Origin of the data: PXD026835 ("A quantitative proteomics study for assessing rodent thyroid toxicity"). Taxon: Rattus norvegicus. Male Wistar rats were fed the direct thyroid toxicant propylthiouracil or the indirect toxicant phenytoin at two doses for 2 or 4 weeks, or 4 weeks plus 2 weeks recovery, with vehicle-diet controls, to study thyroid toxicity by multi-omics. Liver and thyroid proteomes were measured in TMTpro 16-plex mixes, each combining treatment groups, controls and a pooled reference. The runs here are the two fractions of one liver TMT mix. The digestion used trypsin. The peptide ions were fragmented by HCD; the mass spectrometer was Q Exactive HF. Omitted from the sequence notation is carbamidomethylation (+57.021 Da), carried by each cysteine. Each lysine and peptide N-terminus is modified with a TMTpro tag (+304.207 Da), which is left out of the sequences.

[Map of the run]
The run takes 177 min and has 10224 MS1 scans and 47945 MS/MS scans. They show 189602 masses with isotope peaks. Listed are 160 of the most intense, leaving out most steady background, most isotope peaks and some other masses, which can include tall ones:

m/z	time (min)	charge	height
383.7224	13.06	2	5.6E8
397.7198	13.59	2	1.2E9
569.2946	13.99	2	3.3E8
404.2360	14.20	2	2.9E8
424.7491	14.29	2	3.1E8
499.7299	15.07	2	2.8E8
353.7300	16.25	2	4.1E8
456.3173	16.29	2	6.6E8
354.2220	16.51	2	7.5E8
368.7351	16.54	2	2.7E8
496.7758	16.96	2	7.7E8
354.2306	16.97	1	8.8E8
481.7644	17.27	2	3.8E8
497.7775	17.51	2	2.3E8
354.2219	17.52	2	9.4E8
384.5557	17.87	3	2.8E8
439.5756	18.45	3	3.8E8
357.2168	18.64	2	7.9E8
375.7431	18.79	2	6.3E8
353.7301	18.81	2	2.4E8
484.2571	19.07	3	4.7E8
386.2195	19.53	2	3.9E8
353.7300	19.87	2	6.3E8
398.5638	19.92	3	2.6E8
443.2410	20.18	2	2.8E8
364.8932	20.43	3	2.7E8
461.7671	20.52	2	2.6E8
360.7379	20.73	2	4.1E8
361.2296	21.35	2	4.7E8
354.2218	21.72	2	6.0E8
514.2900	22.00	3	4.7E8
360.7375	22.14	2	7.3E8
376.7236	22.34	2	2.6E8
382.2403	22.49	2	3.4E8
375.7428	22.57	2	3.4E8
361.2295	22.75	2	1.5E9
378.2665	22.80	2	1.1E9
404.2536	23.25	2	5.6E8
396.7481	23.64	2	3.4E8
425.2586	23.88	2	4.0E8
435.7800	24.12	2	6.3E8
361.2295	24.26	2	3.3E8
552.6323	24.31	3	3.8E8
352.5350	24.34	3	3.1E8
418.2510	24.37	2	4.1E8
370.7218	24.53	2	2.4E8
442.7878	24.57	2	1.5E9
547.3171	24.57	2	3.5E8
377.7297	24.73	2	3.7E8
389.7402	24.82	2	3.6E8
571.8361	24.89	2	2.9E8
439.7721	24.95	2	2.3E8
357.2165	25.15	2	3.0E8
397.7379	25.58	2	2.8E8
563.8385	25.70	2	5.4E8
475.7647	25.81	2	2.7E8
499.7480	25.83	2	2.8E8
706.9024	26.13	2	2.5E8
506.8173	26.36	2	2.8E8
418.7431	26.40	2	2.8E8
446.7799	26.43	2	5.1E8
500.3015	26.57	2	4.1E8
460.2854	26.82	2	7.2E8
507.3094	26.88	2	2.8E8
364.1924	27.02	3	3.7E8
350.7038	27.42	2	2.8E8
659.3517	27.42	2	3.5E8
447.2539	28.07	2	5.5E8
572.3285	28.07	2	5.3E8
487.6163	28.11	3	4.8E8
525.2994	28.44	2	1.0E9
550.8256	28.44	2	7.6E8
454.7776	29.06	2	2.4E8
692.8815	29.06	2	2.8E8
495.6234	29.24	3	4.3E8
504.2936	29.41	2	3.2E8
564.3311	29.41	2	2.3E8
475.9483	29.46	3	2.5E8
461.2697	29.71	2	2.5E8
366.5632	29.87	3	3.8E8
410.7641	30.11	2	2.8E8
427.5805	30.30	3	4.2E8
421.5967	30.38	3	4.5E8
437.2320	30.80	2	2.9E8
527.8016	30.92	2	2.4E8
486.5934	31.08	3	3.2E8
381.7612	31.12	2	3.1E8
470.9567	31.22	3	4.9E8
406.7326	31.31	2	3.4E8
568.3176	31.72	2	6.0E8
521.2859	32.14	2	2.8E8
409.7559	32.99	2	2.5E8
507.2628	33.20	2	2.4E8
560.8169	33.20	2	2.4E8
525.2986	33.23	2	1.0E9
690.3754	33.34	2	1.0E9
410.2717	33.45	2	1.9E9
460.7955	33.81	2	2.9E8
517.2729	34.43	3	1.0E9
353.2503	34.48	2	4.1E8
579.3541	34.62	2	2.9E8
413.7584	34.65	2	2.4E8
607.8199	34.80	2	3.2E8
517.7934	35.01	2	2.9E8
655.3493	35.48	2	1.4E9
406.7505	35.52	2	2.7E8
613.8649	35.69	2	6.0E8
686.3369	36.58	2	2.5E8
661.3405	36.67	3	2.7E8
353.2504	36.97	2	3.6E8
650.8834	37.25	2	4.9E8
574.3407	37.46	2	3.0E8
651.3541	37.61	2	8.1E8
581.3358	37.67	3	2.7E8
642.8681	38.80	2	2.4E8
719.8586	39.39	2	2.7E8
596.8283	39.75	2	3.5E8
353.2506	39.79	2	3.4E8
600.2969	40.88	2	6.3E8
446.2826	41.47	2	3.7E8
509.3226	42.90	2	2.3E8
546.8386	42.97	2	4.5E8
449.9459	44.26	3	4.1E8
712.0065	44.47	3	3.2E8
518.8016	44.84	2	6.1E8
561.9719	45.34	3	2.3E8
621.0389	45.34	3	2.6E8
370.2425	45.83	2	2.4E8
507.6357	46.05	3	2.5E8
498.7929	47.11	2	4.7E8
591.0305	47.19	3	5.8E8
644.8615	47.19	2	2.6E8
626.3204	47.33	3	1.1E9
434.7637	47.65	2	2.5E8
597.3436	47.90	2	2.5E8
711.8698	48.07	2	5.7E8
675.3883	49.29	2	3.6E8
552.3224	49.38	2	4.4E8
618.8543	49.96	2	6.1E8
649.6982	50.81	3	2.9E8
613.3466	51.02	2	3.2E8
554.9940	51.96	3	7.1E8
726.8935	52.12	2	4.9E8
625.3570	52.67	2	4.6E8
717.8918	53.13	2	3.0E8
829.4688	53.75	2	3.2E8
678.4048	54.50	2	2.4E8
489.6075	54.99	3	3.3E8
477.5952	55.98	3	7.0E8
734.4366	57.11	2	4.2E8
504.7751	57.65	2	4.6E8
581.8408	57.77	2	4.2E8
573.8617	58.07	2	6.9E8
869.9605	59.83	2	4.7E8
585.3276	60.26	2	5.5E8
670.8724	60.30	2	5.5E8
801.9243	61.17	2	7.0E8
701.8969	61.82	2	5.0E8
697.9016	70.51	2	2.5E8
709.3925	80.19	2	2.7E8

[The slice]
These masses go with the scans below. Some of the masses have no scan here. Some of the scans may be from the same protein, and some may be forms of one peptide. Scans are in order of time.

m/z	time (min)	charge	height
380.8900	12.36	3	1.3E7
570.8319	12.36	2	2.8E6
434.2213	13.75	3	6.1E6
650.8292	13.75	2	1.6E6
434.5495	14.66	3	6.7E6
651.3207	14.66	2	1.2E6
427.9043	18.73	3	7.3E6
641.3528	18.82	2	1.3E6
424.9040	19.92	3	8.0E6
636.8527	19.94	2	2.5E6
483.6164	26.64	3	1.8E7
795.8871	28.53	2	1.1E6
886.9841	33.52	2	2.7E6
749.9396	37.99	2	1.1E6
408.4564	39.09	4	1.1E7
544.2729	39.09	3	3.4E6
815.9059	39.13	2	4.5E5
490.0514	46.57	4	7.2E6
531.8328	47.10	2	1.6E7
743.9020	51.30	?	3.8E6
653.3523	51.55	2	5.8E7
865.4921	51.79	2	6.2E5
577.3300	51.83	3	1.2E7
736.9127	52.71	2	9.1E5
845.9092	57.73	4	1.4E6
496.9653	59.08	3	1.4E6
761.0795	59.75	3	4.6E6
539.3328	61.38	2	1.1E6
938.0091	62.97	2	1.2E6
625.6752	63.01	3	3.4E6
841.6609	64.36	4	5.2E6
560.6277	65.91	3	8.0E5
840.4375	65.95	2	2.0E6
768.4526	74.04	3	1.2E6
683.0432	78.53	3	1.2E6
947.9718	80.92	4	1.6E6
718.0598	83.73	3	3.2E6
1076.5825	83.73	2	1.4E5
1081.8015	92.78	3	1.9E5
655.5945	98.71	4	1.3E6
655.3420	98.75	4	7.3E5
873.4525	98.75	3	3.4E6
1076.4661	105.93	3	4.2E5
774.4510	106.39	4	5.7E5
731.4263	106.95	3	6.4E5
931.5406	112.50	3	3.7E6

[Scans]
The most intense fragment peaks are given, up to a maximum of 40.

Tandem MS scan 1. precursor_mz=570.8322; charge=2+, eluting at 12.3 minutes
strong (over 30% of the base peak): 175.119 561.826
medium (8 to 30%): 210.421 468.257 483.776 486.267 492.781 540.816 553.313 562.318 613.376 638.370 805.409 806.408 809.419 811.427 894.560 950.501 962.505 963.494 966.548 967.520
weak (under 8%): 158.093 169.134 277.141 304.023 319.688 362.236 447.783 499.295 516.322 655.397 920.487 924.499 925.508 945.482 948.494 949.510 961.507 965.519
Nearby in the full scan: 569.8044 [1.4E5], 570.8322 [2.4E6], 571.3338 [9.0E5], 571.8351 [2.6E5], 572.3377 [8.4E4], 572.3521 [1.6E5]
Identified fragments: [(175.12, "y1"), (561.83, "precursor-H2O^2"), (966.55, "b6"), (483.78, "b6^2"), (486.27, "y4"), (562.32, "precursor-NH3^2"), (638.37, "b3-NH3"), (468.26, "y4-H2O"), (655.40, "b3"), (158.09, "y1-NH3"), (499.30, "b2"), (362.24, "b1"), (949.51, "b6-NH3")]
Peptide call: GHRPVDR
Probability: 85%
Not ruled out: -
From: Fibrinogen beta chain (Fgb, P14480)

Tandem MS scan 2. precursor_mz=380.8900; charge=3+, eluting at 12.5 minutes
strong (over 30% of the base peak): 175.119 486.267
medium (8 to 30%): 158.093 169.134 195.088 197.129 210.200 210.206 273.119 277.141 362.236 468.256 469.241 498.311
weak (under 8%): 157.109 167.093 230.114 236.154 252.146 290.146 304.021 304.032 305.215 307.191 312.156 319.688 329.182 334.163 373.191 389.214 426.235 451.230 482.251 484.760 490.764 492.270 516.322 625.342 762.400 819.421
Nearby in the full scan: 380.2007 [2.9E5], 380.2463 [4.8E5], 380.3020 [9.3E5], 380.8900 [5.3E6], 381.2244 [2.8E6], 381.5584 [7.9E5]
The same neutral mass as scan 1, in a different charge state and at about the same time. The peaks in common include that scan's b1, y1 and y4.
Identified fragments: [(175.12, "y1"), (486.27, "y4"), (362.24, "b1"), (169.13, "internal PV-CO"), (158.09, "y1-NH3"), (469.24, "y4-NH3"), (273.12, "y2-NH3"), (197.13, "internal PV"), (468.26, "y4-H2O"), (389.21, "y3"), (625.34, "y5-NH3"), (290.15, "y2"), (319.69, "b3-NH3^2"), (157.11, "y1-H2O"), (305.22, "whole tag"), (312.16, "internal PVD"), (762.40, "y6-NH3")]
Peptide call: GHRPVDR
Probability: 99%
Not ruled out: -
From: Fibrinogen beta chain (Fgb, P14480)

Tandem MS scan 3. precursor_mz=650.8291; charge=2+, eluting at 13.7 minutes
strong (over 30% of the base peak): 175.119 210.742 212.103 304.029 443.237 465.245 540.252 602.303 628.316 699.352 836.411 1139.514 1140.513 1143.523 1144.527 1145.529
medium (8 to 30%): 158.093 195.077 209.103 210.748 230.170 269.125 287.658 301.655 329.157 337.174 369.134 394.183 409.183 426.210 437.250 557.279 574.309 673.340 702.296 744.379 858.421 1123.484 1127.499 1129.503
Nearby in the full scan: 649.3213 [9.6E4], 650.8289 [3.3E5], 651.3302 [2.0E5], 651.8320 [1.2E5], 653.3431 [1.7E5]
Identified fragments: [(443.24, "y4"), (175.12, "y1"), (540.25, "y5-NH3"), (836.41, "y8"), (465.25, "b1"), (699.35, "y7"), (628.32, "y6"), (602.30, "b2"), (574.31, "a2"), (394.18, "internal HAAN"), (437.25, "a1"), (426.21, "y4-NH3"), (158.09, "y1-NH3"), (329.16, "y3-NH3"), (858.42, "b5"), (269.13, "internal PNG"), (744.38, "b4"), (673.34, "b3"), (557.28, "y5")]
Peptide call: CHAANPNGR
Probability: 99%
Not ruled out: -
From: Fibrinogen beta chain (Fgb, P14480)

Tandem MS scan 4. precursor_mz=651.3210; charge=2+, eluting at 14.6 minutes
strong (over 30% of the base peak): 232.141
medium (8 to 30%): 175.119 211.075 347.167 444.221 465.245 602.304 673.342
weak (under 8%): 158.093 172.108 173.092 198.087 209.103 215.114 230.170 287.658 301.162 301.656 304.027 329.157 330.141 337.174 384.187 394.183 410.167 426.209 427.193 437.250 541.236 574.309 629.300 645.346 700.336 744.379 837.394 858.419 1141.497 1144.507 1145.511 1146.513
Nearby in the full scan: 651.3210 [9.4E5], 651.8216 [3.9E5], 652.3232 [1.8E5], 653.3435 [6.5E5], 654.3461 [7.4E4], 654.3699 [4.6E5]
Against scan 3, this peptide measures about 0.98 Da heavier. Recurring here: that scan's b1, b2, b3, b4, b5 and y1. Moved by the same mass: that scan's y4 to 444.22, y6 to 629.30, y7 to 700.34, y8 to 837.39.
Identified fragments: [(232.14, "y2"), (175.12, "y1"), (465.25, "b1"), (602.30, "b2"), (444.22, "y4"), (347.17, "y3"), (673.34, "b3"), (215.11, "y2-NH3"), (158.09, "y1-NH3"), (574.31, "a2"), (744.38, "b4"), (437.25, "a1"), (427.19, "y4-NH3"), (394.18, "internal HAAN"), (209.10, "internal HA"), (858.42, "b5"), (700.34, "y7"), (329.16, "y3-H2O"), (645.35, "a3"), (426.21, "y4-H2O"), (541.24, "y5-NH3"), (629.30, "y6"), (837.39, "y8"), (330.14, "y3-NH3")]
Peptide call: CHAANPN(+0.98)GR
Probability: 99%
Not ruled out: -
From: Fibrinogen beta chain (Fgb, P14480)

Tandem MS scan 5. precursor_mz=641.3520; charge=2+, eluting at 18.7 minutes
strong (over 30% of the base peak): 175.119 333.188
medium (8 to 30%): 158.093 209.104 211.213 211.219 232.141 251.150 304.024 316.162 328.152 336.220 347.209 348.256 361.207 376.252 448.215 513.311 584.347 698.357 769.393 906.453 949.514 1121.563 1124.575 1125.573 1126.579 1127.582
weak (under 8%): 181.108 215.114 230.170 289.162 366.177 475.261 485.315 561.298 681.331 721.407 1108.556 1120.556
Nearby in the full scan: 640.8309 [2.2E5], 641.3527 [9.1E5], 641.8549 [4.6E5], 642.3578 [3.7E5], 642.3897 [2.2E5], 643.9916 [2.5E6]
Identified fragments: [(333.19, "y3"), (175.12, "y1"), (376.25, "b1"), (584.35, "b3"), (513.31, "b2"), (158.09, "y1-NH3"), (209.10, "internal HA"), (251.15, "internal HL"), (361.21, "b4^2"), (348.26, "a1"), (949.51, "b6"), (698.36, "y6"), (316.16, "y3-NH3"), (448.22, "y4"), (906.45, "y8"), (232.14, "y2"), (769.39, "y7"), (681.33, "y6-NH3"), (181.11, "internal HA-CO"), (366.18, "internal HLD"), (485.32, "a2"), (561.30, "y5"), (721.41, "b4"), (475.26, "b6^2"), (215.11, "y2-NH3")]
Peptide call: AHAHLDTGR
Probability: 99%
Not ruled out: -
From: Glucosidase II alpha subunit (Ganab, D3ZAN3)

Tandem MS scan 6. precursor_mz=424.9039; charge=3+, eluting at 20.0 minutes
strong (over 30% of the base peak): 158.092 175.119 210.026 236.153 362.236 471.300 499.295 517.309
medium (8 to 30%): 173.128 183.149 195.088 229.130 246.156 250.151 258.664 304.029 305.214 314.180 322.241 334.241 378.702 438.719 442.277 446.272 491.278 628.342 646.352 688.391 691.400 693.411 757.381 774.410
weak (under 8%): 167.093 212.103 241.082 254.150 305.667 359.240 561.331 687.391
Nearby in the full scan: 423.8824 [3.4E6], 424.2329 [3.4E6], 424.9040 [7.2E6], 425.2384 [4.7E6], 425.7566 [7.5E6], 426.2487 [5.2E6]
Identified fragments: [(175.12, "y1"), (362.24, "b1"), (499.30, "b2"), (517.31, "y5"), (158.09, "y1-NH3"), (471.30, "a2"), (646.35, "y6"), (229.13, "y2-NH3"), (446.27, "y4"), (774.41, "y7"), (314.18, "b3^2"), (305.21, "whole tag"), (250.15, "b2^2"), (246.16, "y2"), (628.34, "y6-H2O"), (334.24, "a1"), (757.38, "y7-NH3"), (378.70, "b4^2"), (305.67, "b3-NH3^2"), (359.24, "y3")]
Peptide call: GHQEASLAR
Probability: 99%
Not ruled out: -
From: Emopamil binding protein-like (Predicted), isoform CRA_a (Ebpl, A6K6B7)

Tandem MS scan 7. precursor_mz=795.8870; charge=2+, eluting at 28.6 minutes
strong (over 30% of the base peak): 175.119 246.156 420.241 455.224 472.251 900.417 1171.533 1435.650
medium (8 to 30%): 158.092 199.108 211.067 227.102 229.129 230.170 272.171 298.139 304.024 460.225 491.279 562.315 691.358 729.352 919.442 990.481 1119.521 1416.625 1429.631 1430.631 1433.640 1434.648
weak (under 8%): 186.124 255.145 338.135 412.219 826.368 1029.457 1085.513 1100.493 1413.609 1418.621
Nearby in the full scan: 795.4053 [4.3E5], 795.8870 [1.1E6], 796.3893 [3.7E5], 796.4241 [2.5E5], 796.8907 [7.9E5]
Identified fragments: [(472.25, "y4"), (246.16, "y2"), (1171.53, "y12"), (175.12, "y1"), (420.24, "b1"), (455.22, "y4-NH3"), (900.42, "y9"), (227.10, "internal EP"), (562.32, "b3"), (229.13, "y2-NH3"), (491.28, "b2"), (691.36, "b4"), (298.14, "internal AEP"), (729.35, "y7"), (158.09, "y1-NH3"), (990.48, "b8"), (199.11, "internal EP-CO"), (1119.52, "b9"), (919.44, "b7"), (826.37, "y8-NH3"), (1100.49, "y11"), (1029.46, "y10")]
Peptide call: DAAEGNGAEPEAR
Probability: 99%
Not ruled out: -
From: Glucosidase II alpha subunit (Ganab, D3ZAN3)

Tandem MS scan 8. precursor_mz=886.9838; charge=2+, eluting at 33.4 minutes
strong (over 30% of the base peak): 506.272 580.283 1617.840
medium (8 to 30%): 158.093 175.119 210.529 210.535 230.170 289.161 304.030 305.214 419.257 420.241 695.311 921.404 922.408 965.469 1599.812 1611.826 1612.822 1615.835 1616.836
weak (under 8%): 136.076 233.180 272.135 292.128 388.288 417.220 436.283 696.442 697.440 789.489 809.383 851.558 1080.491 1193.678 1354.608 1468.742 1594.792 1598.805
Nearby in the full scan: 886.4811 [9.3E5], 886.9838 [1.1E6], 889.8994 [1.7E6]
Identified fragments: no ion series assigned
Peptide call: no peptide assigned

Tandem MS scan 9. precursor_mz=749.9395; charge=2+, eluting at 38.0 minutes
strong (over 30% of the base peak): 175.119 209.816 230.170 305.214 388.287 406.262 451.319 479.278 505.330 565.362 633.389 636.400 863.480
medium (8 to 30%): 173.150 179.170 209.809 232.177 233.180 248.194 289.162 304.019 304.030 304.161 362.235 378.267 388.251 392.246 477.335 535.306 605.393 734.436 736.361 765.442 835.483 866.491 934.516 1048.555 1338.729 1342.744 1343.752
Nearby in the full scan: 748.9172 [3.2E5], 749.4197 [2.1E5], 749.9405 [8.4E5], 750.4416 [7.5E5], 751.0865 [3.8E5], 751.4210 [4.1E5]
Identified fragments: [(406.26, "b1"), (305.21, "whole tag"), (505.33, "b2"), (633.39, "b3"), (451.32, "y1"), (636.40, "y3"), (565.36, "y2"), (863.48, "b5"), (866.49, "y5"), (378.27, "a1"), (765.44, "y4"), (734.44, "b4"), (934.52, "b6"), (477.34, "a2"), (605.39, "a3"), (1048.56, "b7"), (835.48, "a5")]
Peptide call: TVQTEANK
Probability: 99%
Not ruled out: -
From: Fibrinogen beta chain (Fgb, P14480)

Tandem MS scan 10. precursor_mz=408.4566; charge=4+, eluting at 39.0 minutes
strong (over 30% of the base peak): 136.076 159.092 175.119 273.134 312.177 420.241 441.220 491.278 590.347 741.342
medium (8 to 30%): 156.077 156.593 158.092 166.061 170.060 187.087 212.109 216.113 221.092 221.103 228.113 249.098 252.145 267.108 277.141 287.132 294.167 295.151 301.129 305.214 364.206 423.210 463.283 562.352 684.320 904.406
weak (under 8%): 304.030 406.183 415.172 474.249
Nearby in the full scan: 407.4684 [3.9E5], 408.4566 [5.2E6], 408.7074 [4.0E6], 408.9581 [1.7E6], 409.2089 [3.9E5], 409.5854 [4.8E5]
Identified fragments: [(491.28, "b2"), (420.24, "b1"), (590.35, "b3"), (175.12, "y1"), (312.18, "y2"), (159.09, "imm(W)"), (136.08, "imm(Y)"), (741.34, "y6"), (441.22, "y3"), (273.13, "internal HY-CO"), (364.21, "b4^2"), (301.13, "internal HY"), (562.35, "a3"), (463.28, "a2"), (249.10, "internal EH-H2O"), (423.21, "y3-H2O"), (904.41, "y7"), (305.21, "whole tag"), (156.59, "y2^2"), (295.15, "y2-NH3"), (158.09, "y1-NH3"), (294.17, "y2-H2O"), (221.09, "internal YG"), (212.11, "y3-H2O^2"), (267.11, "internal EH"), (684.32, "y5"), (474.25, "b6^2"), (415.17, "internal HYGG")]
Peptide call: DAVHYGGWEHR
Probability: 99%
Not ruled out: -
From: Glucosidase II alpha subunit (Ganab, D3ZAN3)

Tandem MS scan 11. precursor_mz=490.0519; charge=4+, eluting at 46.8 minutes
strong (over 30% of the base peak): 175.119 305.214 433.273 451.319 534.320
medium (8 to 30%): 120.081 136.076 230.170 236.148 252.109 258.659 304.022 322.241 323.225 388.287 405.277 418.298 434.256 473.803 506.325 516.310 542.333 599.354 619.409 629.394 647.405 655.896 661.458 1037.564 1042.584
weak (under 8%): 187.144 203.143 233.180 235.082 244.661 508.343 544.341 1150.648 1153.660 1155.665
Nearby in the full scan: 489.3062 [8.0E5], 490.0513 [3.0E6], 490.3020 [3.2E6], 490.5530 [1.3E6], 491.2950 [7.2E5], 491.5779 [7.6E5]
Identified fragments: [(534.32, "b2"), (433.27, "b1"), (305.21, "whole tag"), (451.32, "y1"), (516.31, "b2-H2O"), (647.41, "b3"), (599.35, "y7^2"), (506.33, "a2"), (405.28, "a1"), (661.46, "y3"), (542.33, "y6^2"), (619.41, "a3"), (629.39, "b3-H2O"), (655.90, "y8^2"), (473.80, "y5^2"), (252.11, "internal NH")]
Peptide call: QTLLNHERPIK
Probability: 99%
Not ruled out: -
From: Fibrinogen beta chain (Fgb, P14480)

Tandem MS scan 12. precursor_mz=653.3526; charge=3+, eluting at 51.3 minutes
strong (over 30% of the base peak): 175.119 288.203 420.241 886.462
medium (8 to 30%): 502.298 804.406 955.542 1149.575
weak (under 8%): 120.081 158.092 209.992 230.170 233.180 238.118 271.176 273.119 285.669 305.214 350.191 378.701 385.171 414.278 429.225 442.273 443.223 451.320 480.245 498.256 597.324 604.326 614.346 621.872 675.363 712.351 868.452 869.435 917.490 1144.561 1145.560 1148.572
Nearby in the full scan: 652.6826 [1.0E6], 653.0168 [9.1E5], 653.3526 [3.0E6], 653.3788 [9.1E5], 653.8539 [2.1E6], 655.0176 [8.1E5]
Identified fragments: no ion series assigned
Peptide call: no reliable match

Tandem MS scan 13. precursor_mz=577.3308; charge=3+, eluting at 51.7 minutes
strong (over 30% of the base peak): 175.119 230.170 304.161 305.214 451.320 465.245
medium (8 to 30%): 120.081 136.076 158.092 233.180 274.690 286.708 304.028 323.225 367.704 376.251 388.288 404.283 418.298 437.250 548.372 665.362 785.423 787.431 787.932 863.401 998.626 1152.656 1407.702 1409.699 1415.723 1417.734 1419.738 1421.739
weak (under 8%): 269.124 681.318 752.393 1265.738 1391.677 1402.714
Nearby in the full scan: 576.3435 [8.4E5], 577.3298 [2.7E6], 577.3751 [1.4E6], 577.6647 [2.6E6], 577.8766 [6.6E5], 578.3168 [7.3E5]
Identified fragments: [(175.12, "y1"), (304.16, "y2"), (305.21, "whole tag"), (465.25, "b1"), (158.09, "y1-NH3"), (665.36, "b3"), (437.25, "a1"), (1152.66, "y7"), (752.39, "b4"), (1265.74, "y8")]
Peptide call: CLSSLKEER
Probability: 99%
Not ruled out: -
From: 6-phosphogluconate dehydrogenase, decarboxylating (Pgd, P85968)

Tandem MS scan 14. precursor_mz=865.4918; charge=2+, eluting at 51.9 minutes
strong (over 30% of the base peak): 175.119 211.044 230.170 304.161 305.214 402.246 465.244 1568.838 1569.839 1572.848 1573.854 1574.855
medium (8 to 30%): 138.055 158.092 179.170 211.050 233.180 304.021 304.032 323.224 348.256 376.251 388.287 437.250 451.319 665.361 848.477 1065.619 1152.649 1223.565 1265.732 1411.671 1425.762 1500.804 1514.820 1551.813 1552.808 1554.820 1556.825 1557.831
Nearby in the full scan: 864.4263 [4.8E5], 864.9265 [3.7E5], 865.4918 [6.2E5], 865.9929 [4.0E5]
Same neutral mass as scan 13, at another charge and at about the same time. Recurring here: that scan's b1, b3, y1, y2, y7 and y8.
Identified fragments: [(175.12, "y1"), (304.16, "y2"), (305.21, "whole tag"), (465.24, "b1"), (1152.65, "y7"), (158.09, "y1-NH3"), (665.36, "b3"), (437.25, "a1"), (1065.62, "y6"), (848.48, "y4-NH3"), (1265.73, "y8")]
Peptide call: CLSSLKEER
Probability: 99%
Not ruled out: -
From: 6-phosphogluconate dehydrogenase, decarboxylating (Pgd, P85968)

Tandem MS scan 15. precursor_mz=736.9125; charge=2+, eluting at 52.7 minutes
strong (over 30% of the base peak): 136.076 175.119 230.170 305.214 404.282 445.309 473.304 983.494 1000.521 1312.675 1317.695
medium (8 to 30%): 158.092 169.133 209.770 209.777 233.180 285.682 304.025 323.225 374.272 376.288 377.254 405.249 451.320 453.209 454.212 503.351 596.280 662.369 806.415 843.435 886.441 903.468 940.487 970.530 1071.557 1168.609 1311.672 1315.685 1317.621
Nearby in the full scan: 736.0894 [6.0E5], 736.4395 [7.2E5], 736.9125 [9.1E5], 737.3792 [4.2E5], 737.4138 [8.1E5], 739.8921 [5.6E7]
Identified fragments: [(175.12, "y1"), (473.30, "b2"), (1000.52, "y10"), (305.21, "whole tag"), (445.31, "a2"), (983.49, "y10-NH3"), (136.08, "imm(Y)"), (886.44, "y9-NH3"), (903.47, "y9"), (158.09, "y1-NH3"), (806.42, "y8"), (1071.56, "y11"), (405.25, "internal PPPI"), (596.28, "y6"), (374.27, "a1")]
Peptide call: PAPPPISGGGYR
Probability: 99%
Not ruled out: -
From: Fibrinogen beta chain (Fgb, P14480)

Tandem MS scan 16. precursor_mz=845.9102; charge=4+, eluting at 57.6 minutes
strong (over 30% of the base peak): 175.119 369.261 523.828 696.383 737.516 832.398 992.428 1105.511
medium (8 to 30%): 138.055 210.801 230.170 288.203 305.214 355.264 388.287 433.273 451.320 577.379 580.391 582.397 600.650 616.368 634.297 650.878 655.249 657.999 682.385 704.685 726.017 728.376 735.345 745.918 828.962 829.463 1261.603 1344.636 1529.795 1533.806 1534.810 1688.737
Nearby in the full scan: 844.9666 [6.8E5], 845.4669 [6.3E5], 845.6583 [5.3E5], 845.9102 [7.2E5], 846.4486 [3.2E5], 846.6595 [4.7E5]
Identified fragments: [(832.40, "y7"), (369.26, "b1^2"), (992.43, "y8"), (523.83, "b4^2"), (175.12, "y1"), (1105.51, "y9"), (696.38, "b8^2"), (737.52, "b1"), (288.20, "y2"), (305.21, "whole tag"), (745.92, "b9^2"), (658.00, "b14^3"), (634.30, "y5"), (600.65, "b12^3"), (616.37, "b7^2"), (1261.60, "y11"), (735.35, "y6"), (1344.64, "y12-CH4SO"), (726.02, "b16^3"), (1688.74, "y16-CH4SO")]
Peptide call: KPPDAGGCVHGDGDM(+15.99)GVLCPTGCELR with an M+1 precursor
Probability: 98%
Not ruled out: -
From: Fibrinogen beta chain (Fgb, P14480)

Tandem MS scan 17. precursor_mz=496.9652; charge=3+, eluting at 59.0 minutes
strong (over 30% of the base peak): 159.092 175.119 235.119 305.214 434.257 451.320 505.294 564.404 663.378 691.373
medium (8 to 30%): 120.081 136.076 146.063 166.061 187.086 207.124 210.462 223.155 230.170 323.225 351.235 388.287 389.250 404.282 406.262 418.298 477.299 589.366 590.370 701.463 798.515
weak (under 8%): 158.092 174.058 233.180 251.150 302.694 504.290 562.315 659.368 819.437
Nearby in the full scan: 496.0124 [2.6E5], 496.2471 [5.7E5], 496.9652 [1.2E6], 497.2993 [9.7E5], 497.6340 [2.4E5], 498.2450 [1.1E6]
Identified fragments: [(505.29, "b2"), (451.32, "y1"), (691.37, "b3"), (159.09, "imm(W)"), (434.26, "b1"), (235.12, "internal PH"), (564.40, "y2"), (305.21, "whole tag"), (663.38, "a3"), (207.12, "internal PH-CO"), (701.46, "y3"), (223.16, "internal HI-CO"), (477.30, "a2"), (351.24, "y3^2"), (406.26, "a1"), (798.52, "y4"), (251.15, "internal HI")]
Peptide call: EAWPHIK
Probability: 99%
Not ruled out: -
From: 6-phosphogluconate dehydrogenase, decarboxylating (Pgd, P85968)

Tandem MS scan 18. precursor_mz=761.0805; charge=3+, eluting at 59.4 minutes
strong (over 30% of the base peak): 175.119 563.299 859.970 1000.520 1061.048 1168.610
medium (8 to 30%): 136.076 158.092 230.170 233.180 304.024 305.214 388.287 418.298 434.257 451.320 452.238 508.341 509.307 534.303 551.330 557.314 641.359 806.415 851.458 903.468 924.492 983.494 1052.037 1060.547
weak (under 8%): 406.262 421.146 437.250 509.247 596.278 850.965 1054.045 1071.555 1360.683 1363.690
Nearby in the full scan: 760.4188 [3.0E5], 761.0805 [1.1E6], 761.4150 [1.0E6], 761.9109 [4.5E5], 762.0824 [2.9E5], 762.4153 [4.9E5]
Compared with scan 15, this peptide measures about 808.41 Da heavier. Shared peaks include scan 15's y1, y6, y8, y9, y10 and y11.
Identified fragments: [(859.97, "y17^2"), (1168.61, "y12"), (563.30, "b2"), (175.12, "y1"), (1000.52, "y10"), (136.08, "imm(Y)"), (851.46, "y17-NH3^2"), (305.21, "whole tag"), (641.36, "b9^2"), (434.26, "b1"), (983.49, "y10-NH3"), (158.09, "y1-NH3"), (903.47, "y9"), (551.33, "internal PPSLR"), (806.42, "y8"), (452.24, "y9^2"), (924.49, "y18^2"), (557.31, "b7^2"), (850.97, "y17-H2O^2"), (406.26, "a1"), (509.25, "y5"), (596.28, "y6"), (1071.56, "y11")]
Peptide call: EEPPSLRPAPPPISGGGYR
Probability: 99%
Not ruled out: -
From: Fibrinogen beta chain (Fgb, P14480)

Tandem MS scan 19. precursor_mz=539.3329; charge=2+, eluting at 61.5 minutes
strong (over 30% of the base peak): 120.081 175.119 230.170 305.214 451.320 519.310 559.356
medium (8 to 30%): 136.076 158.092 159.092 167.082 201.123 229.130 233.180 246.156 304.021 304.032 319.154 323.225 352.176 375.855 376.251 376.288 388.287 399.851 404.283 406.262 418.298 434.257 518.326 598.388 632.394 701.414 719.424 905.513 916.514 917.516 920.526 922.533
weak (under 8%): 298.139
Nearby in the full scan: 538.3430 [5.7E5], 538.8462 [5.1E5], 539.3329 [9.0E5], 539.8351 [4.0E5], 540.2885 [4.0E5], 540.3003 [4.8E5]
Identified fragments: [(175.12, "y1"), (559.36, "y5"), (305.21, "whole tag"), (519.31, "b2"), (158.09, "y1-NH3"), (404.28, "b1"), (719.42, "b4"), (229.13, "y2-NH3"), (701.41, "b4-H2O"), (632.39, "b3"), (376.29, "a1"), (246.16, "y2")]
Peptide call: VDLSIAR
Probability: 99%
Not ruled out: -
From: Fibrinogen beta chain (Fgb, P14480) (or a close relative)

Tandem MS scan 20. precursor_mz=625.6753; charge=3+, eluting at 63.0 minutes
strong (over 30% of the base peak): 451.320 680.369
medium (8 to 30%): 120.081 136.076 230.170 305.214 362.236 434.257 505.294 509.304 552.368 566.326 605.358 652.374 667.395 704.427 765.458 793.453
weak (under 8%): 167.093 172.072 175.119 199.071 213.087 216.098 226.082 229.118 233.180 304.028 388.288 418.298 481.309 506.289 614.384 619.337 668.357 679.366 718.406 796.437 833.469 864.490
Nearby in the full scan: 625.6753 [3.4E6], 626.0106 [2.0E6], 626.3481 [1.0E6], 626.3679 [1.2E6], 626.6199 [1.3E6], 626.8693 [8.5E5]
Identified fragments: [(680.37, "b4"), (451.32, "y1"), (552.37, "y2"), (566.33, "b3"), (509.30, "b2"), (305.21, "whole tag"), (667.40, "y3"), (793.45, "b5"), (120.08, "imm(F)"), (652.37, "a4"), (362.24, "b1"), (765.46, "a5"), (216.10, "internal TN"), (864.49, "b6"), (796.44, "y4"), (172.07, "internal GN"), (481.31, "a2")]
Peptide call: GFGNIATNEDTK
Probability: 99%
Not ruled out: -
From: Fibrinogen beta chain (Fgb, P14480)

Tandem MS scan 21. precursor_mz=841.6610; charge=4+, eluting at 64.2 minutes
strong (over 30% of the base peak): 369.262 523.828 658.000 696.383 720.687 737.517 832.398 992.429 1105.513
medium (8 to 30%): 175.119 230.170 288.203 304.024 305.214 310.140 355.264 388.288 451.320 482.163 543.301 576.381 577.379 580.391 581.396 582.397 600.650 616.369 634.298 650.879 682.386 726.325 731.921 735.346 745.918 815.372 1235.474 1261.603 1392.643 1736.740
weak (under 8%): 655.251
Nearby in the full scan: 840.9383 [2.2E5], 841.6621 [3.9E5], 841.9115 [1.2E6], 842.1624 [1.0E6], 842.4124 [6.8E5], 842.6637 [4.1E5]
Identified fragments: [(832.40, "y7"), (658.00, "b14^3"), (523.83, "b4^2"), (992.43, "y8"), (696.38, "b8^2"), (369.26, "b1^2"), (737.52, "b1"), (1105.51, "y9"), (720.69, "b16^3"), (288.20, "y2"), (175.12, "y1"), (745.92, "b9^2"), (616.37, "b7^2"), (634.30, "y5"), (305.21, "whole tag"), (1261.60, "y11"), (735.35, "y6"), (1392.64, "y12"), (543.30, "b10^3"), (600.65, "b12^3"), (815.37, "y7-NH3"), (1736.74, "y16"), (310.14, "internal PPD")]
Peptide call: KPPDAGGCVHGDGDMGVLCPTGCELR
Probability: 99%
Not ruled out: -
From: Fibrinogen beta chain (Fgb, P14480)

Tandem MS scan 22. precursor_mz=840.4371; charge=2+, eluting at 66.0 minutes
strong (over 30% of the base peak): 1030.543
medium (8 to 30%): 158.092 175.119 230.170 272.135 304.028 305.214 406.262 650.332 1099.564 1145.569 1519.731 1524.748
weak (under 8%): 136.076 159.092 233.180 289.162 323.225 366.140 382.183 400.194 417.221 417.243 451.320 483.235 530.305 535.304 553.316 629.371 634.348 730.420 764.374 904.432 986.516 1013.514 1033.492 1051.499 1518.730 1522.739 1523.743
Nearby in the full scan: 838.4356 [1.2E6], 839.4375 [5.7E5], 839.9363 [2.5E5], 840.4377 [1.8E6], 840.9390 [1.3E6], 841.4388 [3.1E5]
Identified fragments: [(1030.54, "y9"), (175.12, "y1"), (650.33, "b3"), (1145.57, "y10"), (305.21, "whole tag"), (406.26, "b1"), (272.14, "y2-NH3"), (158.09, "y1-NH3"), (535.30, "b2"), (159.09, "imm(W)"), (1013.51, "y9-NH3"), (417.22, "y3"), (530.31, "y4"), (764.37, "b5"), (400.19, "y3-NH3"), (1033.49, "b7-H2O"), (629.37, "y5"), (730.42, "y6"), (1051.50, "b7"), (289.16, "y2")]
Peptide call: TEN(+0.98)GGWTVIQNR
Probability: 99%
Not ruled out: -
From: Fibrinogen beta chain (Fgb, P14480)

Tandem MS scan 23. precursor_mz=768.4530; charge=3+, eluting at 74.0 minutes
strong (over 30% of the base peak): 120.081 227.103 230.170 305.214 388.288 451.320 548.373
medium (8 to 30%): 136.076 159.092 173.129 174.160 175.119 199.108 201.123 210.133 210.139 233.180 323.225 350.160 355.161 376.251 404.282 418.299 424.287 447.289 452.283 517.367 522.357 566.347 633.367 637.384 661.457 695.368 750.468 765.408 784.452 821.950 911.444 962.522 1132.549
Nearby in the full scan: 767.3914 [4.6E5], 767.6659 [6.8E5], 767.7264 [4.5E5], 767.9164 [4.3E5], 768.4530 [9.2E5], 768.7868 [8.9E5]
Identified fragments: [(548.37, "y2"), (451.32, "y1"), (305.21, "whole tag"), (120.08, "imm(F)"), (452.28, "b1"), (911.44, "b5"), (695.37, "b3"), (821.95, "b9^2"), (661.46, "y3"), (765.41, "b8^2"), (424.29, "a1")]
Peptide call: FQDTDGKELLPK
Probability: 99%
Not ruled out: -
From: 6-phosphogluconate dehydrogenase, decarboxylating (Pgd, P85968)

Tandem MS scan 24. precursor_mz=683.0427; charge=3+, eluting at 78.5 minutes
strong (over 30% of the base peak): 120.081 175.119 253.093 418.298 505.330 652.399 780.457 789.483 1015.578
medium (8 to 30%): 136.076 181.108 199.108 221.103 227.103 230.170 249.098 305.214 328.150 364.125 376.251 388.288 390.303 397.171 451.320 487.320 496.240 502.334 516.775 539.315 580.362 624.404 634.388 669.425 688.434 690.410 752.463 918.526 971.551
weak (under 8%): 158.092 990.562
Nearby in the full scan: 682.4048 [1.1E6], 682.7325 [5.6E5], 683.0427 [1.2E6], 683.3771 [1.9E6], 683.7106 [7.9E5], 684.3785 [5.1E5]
Identified fragments: [(1015.58, "y9"), (505.33, "b2"), (120.08, "imm(F)"), (418.30, "b1"), (780.46, "b4"), (253.09, "internal HD"), (652.40, "b3"), (175.12, "y1"), (789.48, "y7"), (305.21, "whole tag"), (487.32, "b2-H2O"), (227.10, "internal PE"), (624.40, "a3"), (390.30, "a1"), (328.15, "internal PET"), (634.39, "b3-H2O"), (752.46, "a4"), (516.78, "b6^2"), (688.43, "y6"), (199.11, "internal PE-CO"), (918.53, "y8"), (502.33, "y4"), (158.09, "y1-NH3")]
Peptide call: LSFQHDPETSVLTLR
Probability: 99%
Not ruled out: -
From: Glucosidase II alpha subunit (Ganab, D3ZAN3)

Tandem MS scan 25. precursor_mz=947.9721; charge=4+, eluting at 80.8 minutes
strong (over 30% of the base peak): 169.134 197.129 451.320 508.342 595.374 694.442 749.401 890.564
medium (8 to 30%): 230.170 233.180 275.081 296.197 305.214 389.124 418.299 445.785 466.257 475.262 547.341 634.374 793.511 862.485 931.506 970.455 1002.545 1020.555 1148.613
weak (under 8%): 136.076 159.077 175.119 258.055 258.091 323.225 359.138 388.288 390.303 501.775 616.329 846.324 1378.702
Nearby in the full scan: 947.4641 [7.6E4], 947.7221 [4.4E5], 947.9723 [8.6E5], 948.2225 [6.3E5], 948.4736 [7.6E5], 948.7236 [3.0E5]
Identified fragments: [(890.56, "y6"), (595.37, "y3"), (749.40, "b4"), (694.44, "y4"), (169.13, "internal PV-CO"), (197.13, "internal PV"), (508.34, "y2"), (451.32, "y1"), (862.49, "b5"), (275.08, "internal NC"), (418.30, "b1"), (305.21, "whole tag"), (547.34, "b2"), (445.79, "y6^2"), (970.46, "b14^2"), (1020.56, "b7"), (296.20, "internal PVV"), (389.12, "internal NCN"), (931.51, "b6-H2O"), (793.51, "y5"), (1148.61, "b8"), (634.37, "b3"), (1002.55, "b7-H2O"), (390.30, "a1"), (136.08, "imm(Y)"), (1378.70, "b10"), (359.14, "internal TPC"), (258.09, "internal PC"), (159.08, "internal SA")]
Peptide call: LESDISAQTEYCHTPCTVNCNIPVVSGK with an M+1 precursor
Probability: 98%
Not ruled out: -
From: Fibrinogen beta chain (Fgb, P14480)

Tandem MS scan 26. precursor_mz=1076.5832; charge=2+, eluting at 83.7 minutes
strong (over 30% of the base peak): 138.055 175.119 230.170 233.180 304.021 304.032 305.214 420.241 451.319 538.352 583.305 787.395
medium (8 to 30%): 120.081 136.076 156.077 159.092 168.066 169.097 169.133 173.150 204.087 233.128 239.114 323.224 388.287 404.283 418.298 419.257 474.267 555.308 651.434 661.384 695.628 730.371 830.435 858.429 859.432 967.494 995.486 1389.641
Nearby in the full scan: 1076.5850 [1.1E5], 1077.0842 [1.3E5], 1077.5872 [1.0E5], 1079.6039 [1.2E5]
Identified fragments: [(451.32, "y1"), (420.24, "b1"), (538.35, "y2"), (305.21, "whole tag"), (787.40, "b4"), (583.31, "b2"), (136.08, "imm(Y)"), (859.43, "b5 M+1"), (858.43, "b5"), (730.37, "b3"), (995.49, "b6"), (830.44, "a5"), (967.49, "a6"), (239.11, "internal HT"), (651.43, "y3"), (555.31, "a2"), (120.08, "imm(F)")]
Peptide call: DYFGAHTYELLSK
Probability: 99%
Not ruled out: -
From: 6-phosphogluconate dehydrogenase, decarboxylating (Pgd, P85968)

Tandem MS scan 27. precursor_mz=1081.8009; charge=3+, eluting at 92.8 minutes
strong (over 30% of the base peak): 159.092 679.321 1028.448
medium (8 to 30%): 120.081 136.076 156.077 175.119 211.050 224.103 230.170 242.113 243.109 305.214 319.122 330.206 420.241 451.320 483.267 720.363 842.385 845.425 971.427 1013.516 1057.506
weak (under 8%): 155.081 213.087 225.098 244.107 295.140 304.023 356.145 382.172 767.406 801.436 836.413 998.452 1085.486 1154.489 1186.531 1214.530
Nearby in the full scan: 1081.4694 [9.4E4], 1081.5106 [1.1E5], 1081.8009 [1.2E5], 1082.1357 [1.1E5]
Identified fragments: [(159.09, "imm(W)"), (679.32, "b4"), (1028.45, "b7"), (971.43, "b6"), (136.08, "imm(Y)"), (1057.51, "y9-CH4SO"), (420.24, "b1"), (842.39, "b5"), (305.21, "whole tag"), (120.08, "imm(F)"), (175.12, "y1"), (483.27, "y4-CH4SO"), (845.43, "y7-CH4SO"), (242.11, "internal PGS"), (224.10, "internal PGS-H2O"), (1186.53, "a8"), (155.08, "internal PG"), (213.09, "internal PD"), (1214.53, "b8"), (244.11, "internal GW")]
Peptide call: DGSDYEGWCWPGSASYPDFTNPQM(+15.99)R
Probability: 90%
Not ruled out: -
From: Glucosidase II alpha subunit (Ganab, D3ZAN3)

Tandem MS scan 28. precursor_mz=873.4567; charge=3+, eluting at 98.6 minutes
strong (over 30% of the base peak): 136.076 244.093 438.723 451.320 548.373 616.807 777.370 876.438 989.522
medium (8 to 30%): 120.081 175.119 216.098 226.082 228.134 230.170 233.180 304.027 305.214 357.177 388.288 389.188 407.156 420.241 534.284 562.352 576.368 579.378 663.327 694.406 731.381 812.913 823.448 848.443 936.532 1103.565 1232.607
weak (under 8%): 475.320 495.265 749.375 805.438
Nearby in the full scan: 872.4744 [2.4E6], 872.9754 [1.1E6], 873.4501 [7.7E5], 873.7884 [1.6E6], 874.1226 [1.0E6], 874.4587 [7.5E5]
Identified fragments: [(777.37, "b4"), (876.44, "b5"), (451.32, "y1"), (244.09, "internal NE"), (989.52, "b6"), (136.08, "imm(Y)"), (694.41, "y3"), (579.38, "y2"), (663.33, "b3"), (305.21, "whole tag"), (823.45, "y4"), (420.24, "b1"), (226.08, "internal NE-H2O"), (848.44, "a5"), (936.53, "y5"), (562.35, "y2-NH3"), (228.13, "internal IN"), (357.18, "internal INE"), (216.10, "internal NE-CO"), (534.28, "b2"), (1232.61, "b8"), (407.16, "internal NEY"), (1103.57, "b7"), (805.44, "y4-H2O"), (749.38, "a4")]
Peptide call: DNENVINEYSSILEDQK
Probability: 99%
Not ruled out: -
From: Fibrinogen beta chain (Fgb, P14480)

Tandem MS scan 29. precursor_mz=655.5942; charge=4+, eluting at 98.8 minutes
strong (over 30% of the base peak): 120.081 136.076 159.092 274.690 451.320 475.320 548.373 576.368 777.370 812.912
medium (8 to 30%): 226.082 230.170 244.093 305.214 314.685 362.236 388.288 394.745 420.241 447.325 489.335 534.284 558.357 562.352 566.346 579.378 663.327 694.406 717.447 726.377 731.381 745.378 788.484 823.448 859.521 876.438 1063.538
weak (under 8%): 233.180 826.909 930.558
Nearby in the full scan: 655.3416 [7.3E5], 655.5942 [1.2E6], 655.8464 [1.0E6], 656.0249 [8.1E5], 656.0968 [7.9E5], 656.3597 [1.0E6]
Identified fragments: [(451.32, "y1"), (777.37, "b4"), (136.08, "imm(Y)"), (305.21, "whole tag"), (663.33, "b3"), (876.44, "b5"), (534.28, "b2"), (420.24, "b1"), (694.41, "y3"), (562.35, "y2-NH3"), (579.38, "y2"), (823.45, "y4")]
Peptide call: DNENVINEYSSILEDQK with an M+1 precursor
Probability: 98%
Not ruled out: -
From: Fibrinogen beta chain (Fgb, P14480)

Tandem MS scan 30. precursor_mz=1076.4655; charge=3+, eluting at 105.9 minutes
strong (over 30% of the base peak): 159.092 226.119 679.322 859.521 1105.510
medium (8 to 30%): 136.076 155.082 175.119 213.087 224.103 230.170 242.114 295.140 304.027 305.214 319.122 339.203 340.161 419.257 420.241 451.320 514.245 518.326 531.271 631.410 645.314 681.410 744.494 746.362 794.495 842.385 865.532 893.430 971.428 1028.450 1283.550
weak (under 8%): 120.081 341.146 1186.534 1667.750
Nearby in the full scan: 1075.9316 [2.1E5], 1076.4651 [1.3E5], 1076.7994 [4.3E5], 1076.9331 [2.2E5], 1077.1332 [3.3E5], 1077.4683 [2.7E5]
Compared with scan 27, the neutral mass is about 16.01 Da lighter. The peaks in common include scan 27's b1, b4, b5, b6, b7 and y1.
Identified fragments: [(159.09, "imm(W)"), (1105.51, "y9"), (226.12, "internal PQ"), (679.32, "b4"), (531.27, "y4"), (893.43, "y7"), (1028.45, "b7"), (136.08, "imm(Y)"), (971.43, "b6"), (175.12, "y1"), (420.24, "b1"), (213.09, "internal PD"), (305.21, "whole tag"), (224.10, "internal PGS-H2O"), (242.11, "internal PGS"), (842.39, "b5"), (155.08, "internal PG"), (514.25, "y4-NH3"), (746.36, "y6"), (645.31, "y5"), (340.16, "internal NPQ"), (120.08, "imm(F)"), (1667.75, "y15")]
Peptide call: DGSDYEGWCWPGSASYPDFTNPQMR
Probability: 99%
Not ruled out: -
From: Glucosidase II alpha subunit (Ganab, D3ZAN3)

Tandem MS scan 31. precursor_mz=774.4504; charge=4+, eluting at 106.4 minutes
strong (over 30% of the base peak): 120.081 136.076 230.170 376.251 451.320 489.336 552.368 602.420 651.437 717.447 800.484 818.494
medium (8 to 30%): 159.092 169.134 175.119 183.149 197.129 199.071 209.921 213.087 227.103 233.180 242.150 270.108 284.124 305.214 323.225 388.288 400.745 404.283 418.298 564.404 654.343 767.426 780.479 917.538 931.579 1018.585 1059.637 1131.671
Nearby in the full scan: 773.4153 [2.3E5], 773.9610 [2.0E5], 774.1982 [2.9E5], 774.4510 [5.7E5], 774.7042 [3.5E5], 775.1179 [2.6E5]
Identified fragments: [(717.45, "b4"), (818.49, "b5"), (489.34, "b2"), (451.32, "y1"), (800.48, "b5-H2O"), (602.42, "b3"), (376.25, "b1"), (552.37, "y2"), (651.44, "y3"), (305.21, "whole tag"), (1018.59, "y6"), (284.12, "internal PDA"), (931.58, "b6"), (780.48, "y4"), (213.09, "internal PD"), (917.54, "y5"), (1059.64, "b7"), (242.15, "internal LQ"), (270.11, "internal GPD"), (1131.67, "y7")]
Peptide call: ALLDTLQLGPDALTVHLTHEVTK with an M+1 precursor
Probability: 99%
Not ruled out: -
From: Glucosidase II alpha subunit (Ganab, D3ZAN3)

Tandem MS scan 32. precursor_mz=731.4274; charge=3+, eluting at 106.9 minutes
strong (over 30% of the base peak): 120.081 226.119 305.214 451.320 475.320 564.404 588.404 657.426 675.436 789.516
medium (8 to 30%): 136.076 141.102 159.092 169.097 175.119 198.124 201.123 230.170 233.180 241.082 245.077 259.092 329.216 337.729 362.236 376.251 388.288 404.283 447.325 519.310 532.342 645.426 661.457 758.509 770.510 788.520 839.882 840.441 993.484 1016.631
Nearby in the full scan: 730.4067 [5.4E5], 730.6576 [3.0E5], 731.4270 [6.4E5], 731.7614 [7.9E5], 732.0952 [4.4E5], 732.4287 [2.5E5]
Identified fragments: [(451.32, "y1"), (675.44, "b4"), (564.40, "y2"), (475.32, "b2"), (789.52, "y4"), (657.43, "b4-H2O"), (588.40, "b3"), (226.12, "internal PQ"), (305.21, "whole tag"), (788.52, "b5"), (362.24, "b1"), (770.51, "b5-H2O"), (447.33, "a2"), (245.08, "internal DE"), (241.08, "internal EE-H2O"), (259.09, "internal EE"), (201.12, "internal IS"), (198.12, "internal PQ-CO"), (1016.63, "b7")]
Peptide call: GIISLLDEEEPQLK
Probability: 99%
Not ruled out: -
From: 26S proteasome non-ATPase regulatory subunit 1 (Psmd1, O88761)

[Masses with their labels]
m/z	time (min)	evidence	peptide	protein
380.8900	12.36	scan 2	GHRPVDR	Fgb
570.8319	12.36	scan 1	GHRPVDR	Fgb
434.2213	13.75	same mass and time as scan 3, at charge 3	CHAANPNGR	Fgb
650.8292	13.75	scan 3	CHAANPNGR	Fgb
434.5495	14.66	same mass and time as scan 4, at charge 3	CHAANPN(+0.98)GR	Fgb
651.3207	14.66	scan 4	CHAANPN(+0.98)GR	Fgb
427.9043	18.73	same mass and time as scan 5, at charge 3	AHAHLDTGR	Ganab
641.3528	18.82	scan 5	AHAHLDTGR	Ganab
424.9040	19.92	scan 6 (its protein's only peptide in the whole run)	GHQEASLAR	Ebpl (rests on one peptide)
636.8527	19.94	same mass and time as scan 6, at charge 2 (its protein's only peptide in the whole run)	GHQEASLAR	Ebpl (rests on one peptide)
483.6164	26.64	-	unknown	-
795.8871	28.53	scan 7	DAAEGNGAEPEAR	Ganab
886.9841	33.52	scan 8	unknown	-
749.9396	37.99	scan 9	TVQTEANK	Fgb
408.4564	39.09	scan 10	DAVHYGGWEHR	Ganab
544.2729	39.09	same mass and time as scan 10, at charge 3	DAVHYGGWEHR	Ganab
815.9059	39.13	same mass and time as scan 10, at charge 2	DAVHYGGWEHR	Ganab
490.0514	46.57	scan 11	QTLLNHERPIK	Fgb
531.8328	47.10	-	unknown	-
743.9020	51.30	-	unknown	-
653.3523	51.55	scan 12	unknown	-
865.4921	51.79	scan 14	CLSSLKEER	Pgd
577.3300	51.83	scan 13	CLSSLKEER	Pgd
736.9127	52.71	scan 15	PAPPPISGGGYR	Fgb
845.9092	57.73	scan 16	KPPDAGGCVHGDGDM(+15.99)GVLCPTGCELR with an M+1 precursor	Fgb
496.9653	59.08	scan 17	EAWPHIK	Pgd
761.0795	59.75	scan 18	EEPPSLRPAPPPISGGGYR	Fgb
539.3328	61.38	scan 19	VDLSIAR	Fgb (or a close relative)
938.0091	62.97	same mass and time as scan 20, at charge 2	GFGNIATNEDTK	Fgb
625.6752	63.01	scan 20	GFGNIATNEDTK	Fgb
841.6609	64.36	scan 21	KPPDAGGCVHGDGDMGVLCPTGCELR	Fgb
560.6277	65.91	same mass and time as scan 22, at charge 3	TEN(+0.98)GGWTVIQNR	Fgb
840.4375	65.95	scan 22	TEN(+0.98)GGWTVIQNR	Fgb
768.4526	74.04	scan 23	FQDTDGKELLPK	Pgd
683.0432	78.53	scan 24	LSFQHDPETSVLTLR	Ganab
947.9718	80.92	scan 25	LESDISAQTEYCHTPCTVNCNIPVVSGK with an M+1 precursor	Fgb
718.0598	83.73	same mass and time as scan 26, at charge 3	DYFGAHTYELLSK	Pgd
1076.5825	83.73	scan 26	DYFGAHTYELLSK	Pgd
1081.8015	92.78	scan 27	DGSDYEGWCWPGSASYPDFTNPQM(+15.99)R	Ganab
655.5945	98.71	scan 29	DNENVINEYSSILEDQK with an M+1 precursor	Fgb
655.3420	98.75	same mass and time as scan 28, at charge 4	DNENVINEYSSILEDQK	Fgb
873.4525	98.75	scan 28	DNENVINEYSSILEDQK	Fgb
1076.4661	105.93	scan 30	DGSDYEGWCWPGSASYPDFTNPQMR	Ganab
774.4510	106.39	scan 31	ALLDTLQLGPDALTVHLTHEVTK with an M+1 precursor	Ganab
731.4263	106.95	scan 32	GIISLLDEEEPQLK	Psmd1
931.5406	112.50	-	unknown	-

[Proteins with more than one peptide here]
- Scans 1, 2, 3, 4, 9, 11, 15, 16, 18, 19, 20, 21, 22, 25, 28 and 29: 12 peptides of Fibrinogen beta chain (Fgb, P14480). These scans cover residues 26-39, 42-60, 76-112, 152-168, 200-227, 262-273, 290-301, 348-355 and 425-433 of its 479 residues. 1 of the peptides could also come from a close relative.
- Scans 5, 7, 10, 24, 27, 30 and 31: 6 peptides of Glucosidase II alpha subunit (Ganab, D3ZAN3). These scans cover residues 62-84, 214-226, 516-540, 581-591, 697-705 and 937-951 of its 966 residues.
- Scans 13, 14, 17, 23 and 26: 4 peptides of 6-phosphogluconate dehydrogenase, decarboxylating (Pgd, P85968). These scans cover residues 148-154, 242-253, 289-297 and 448-460 of its 483 residues.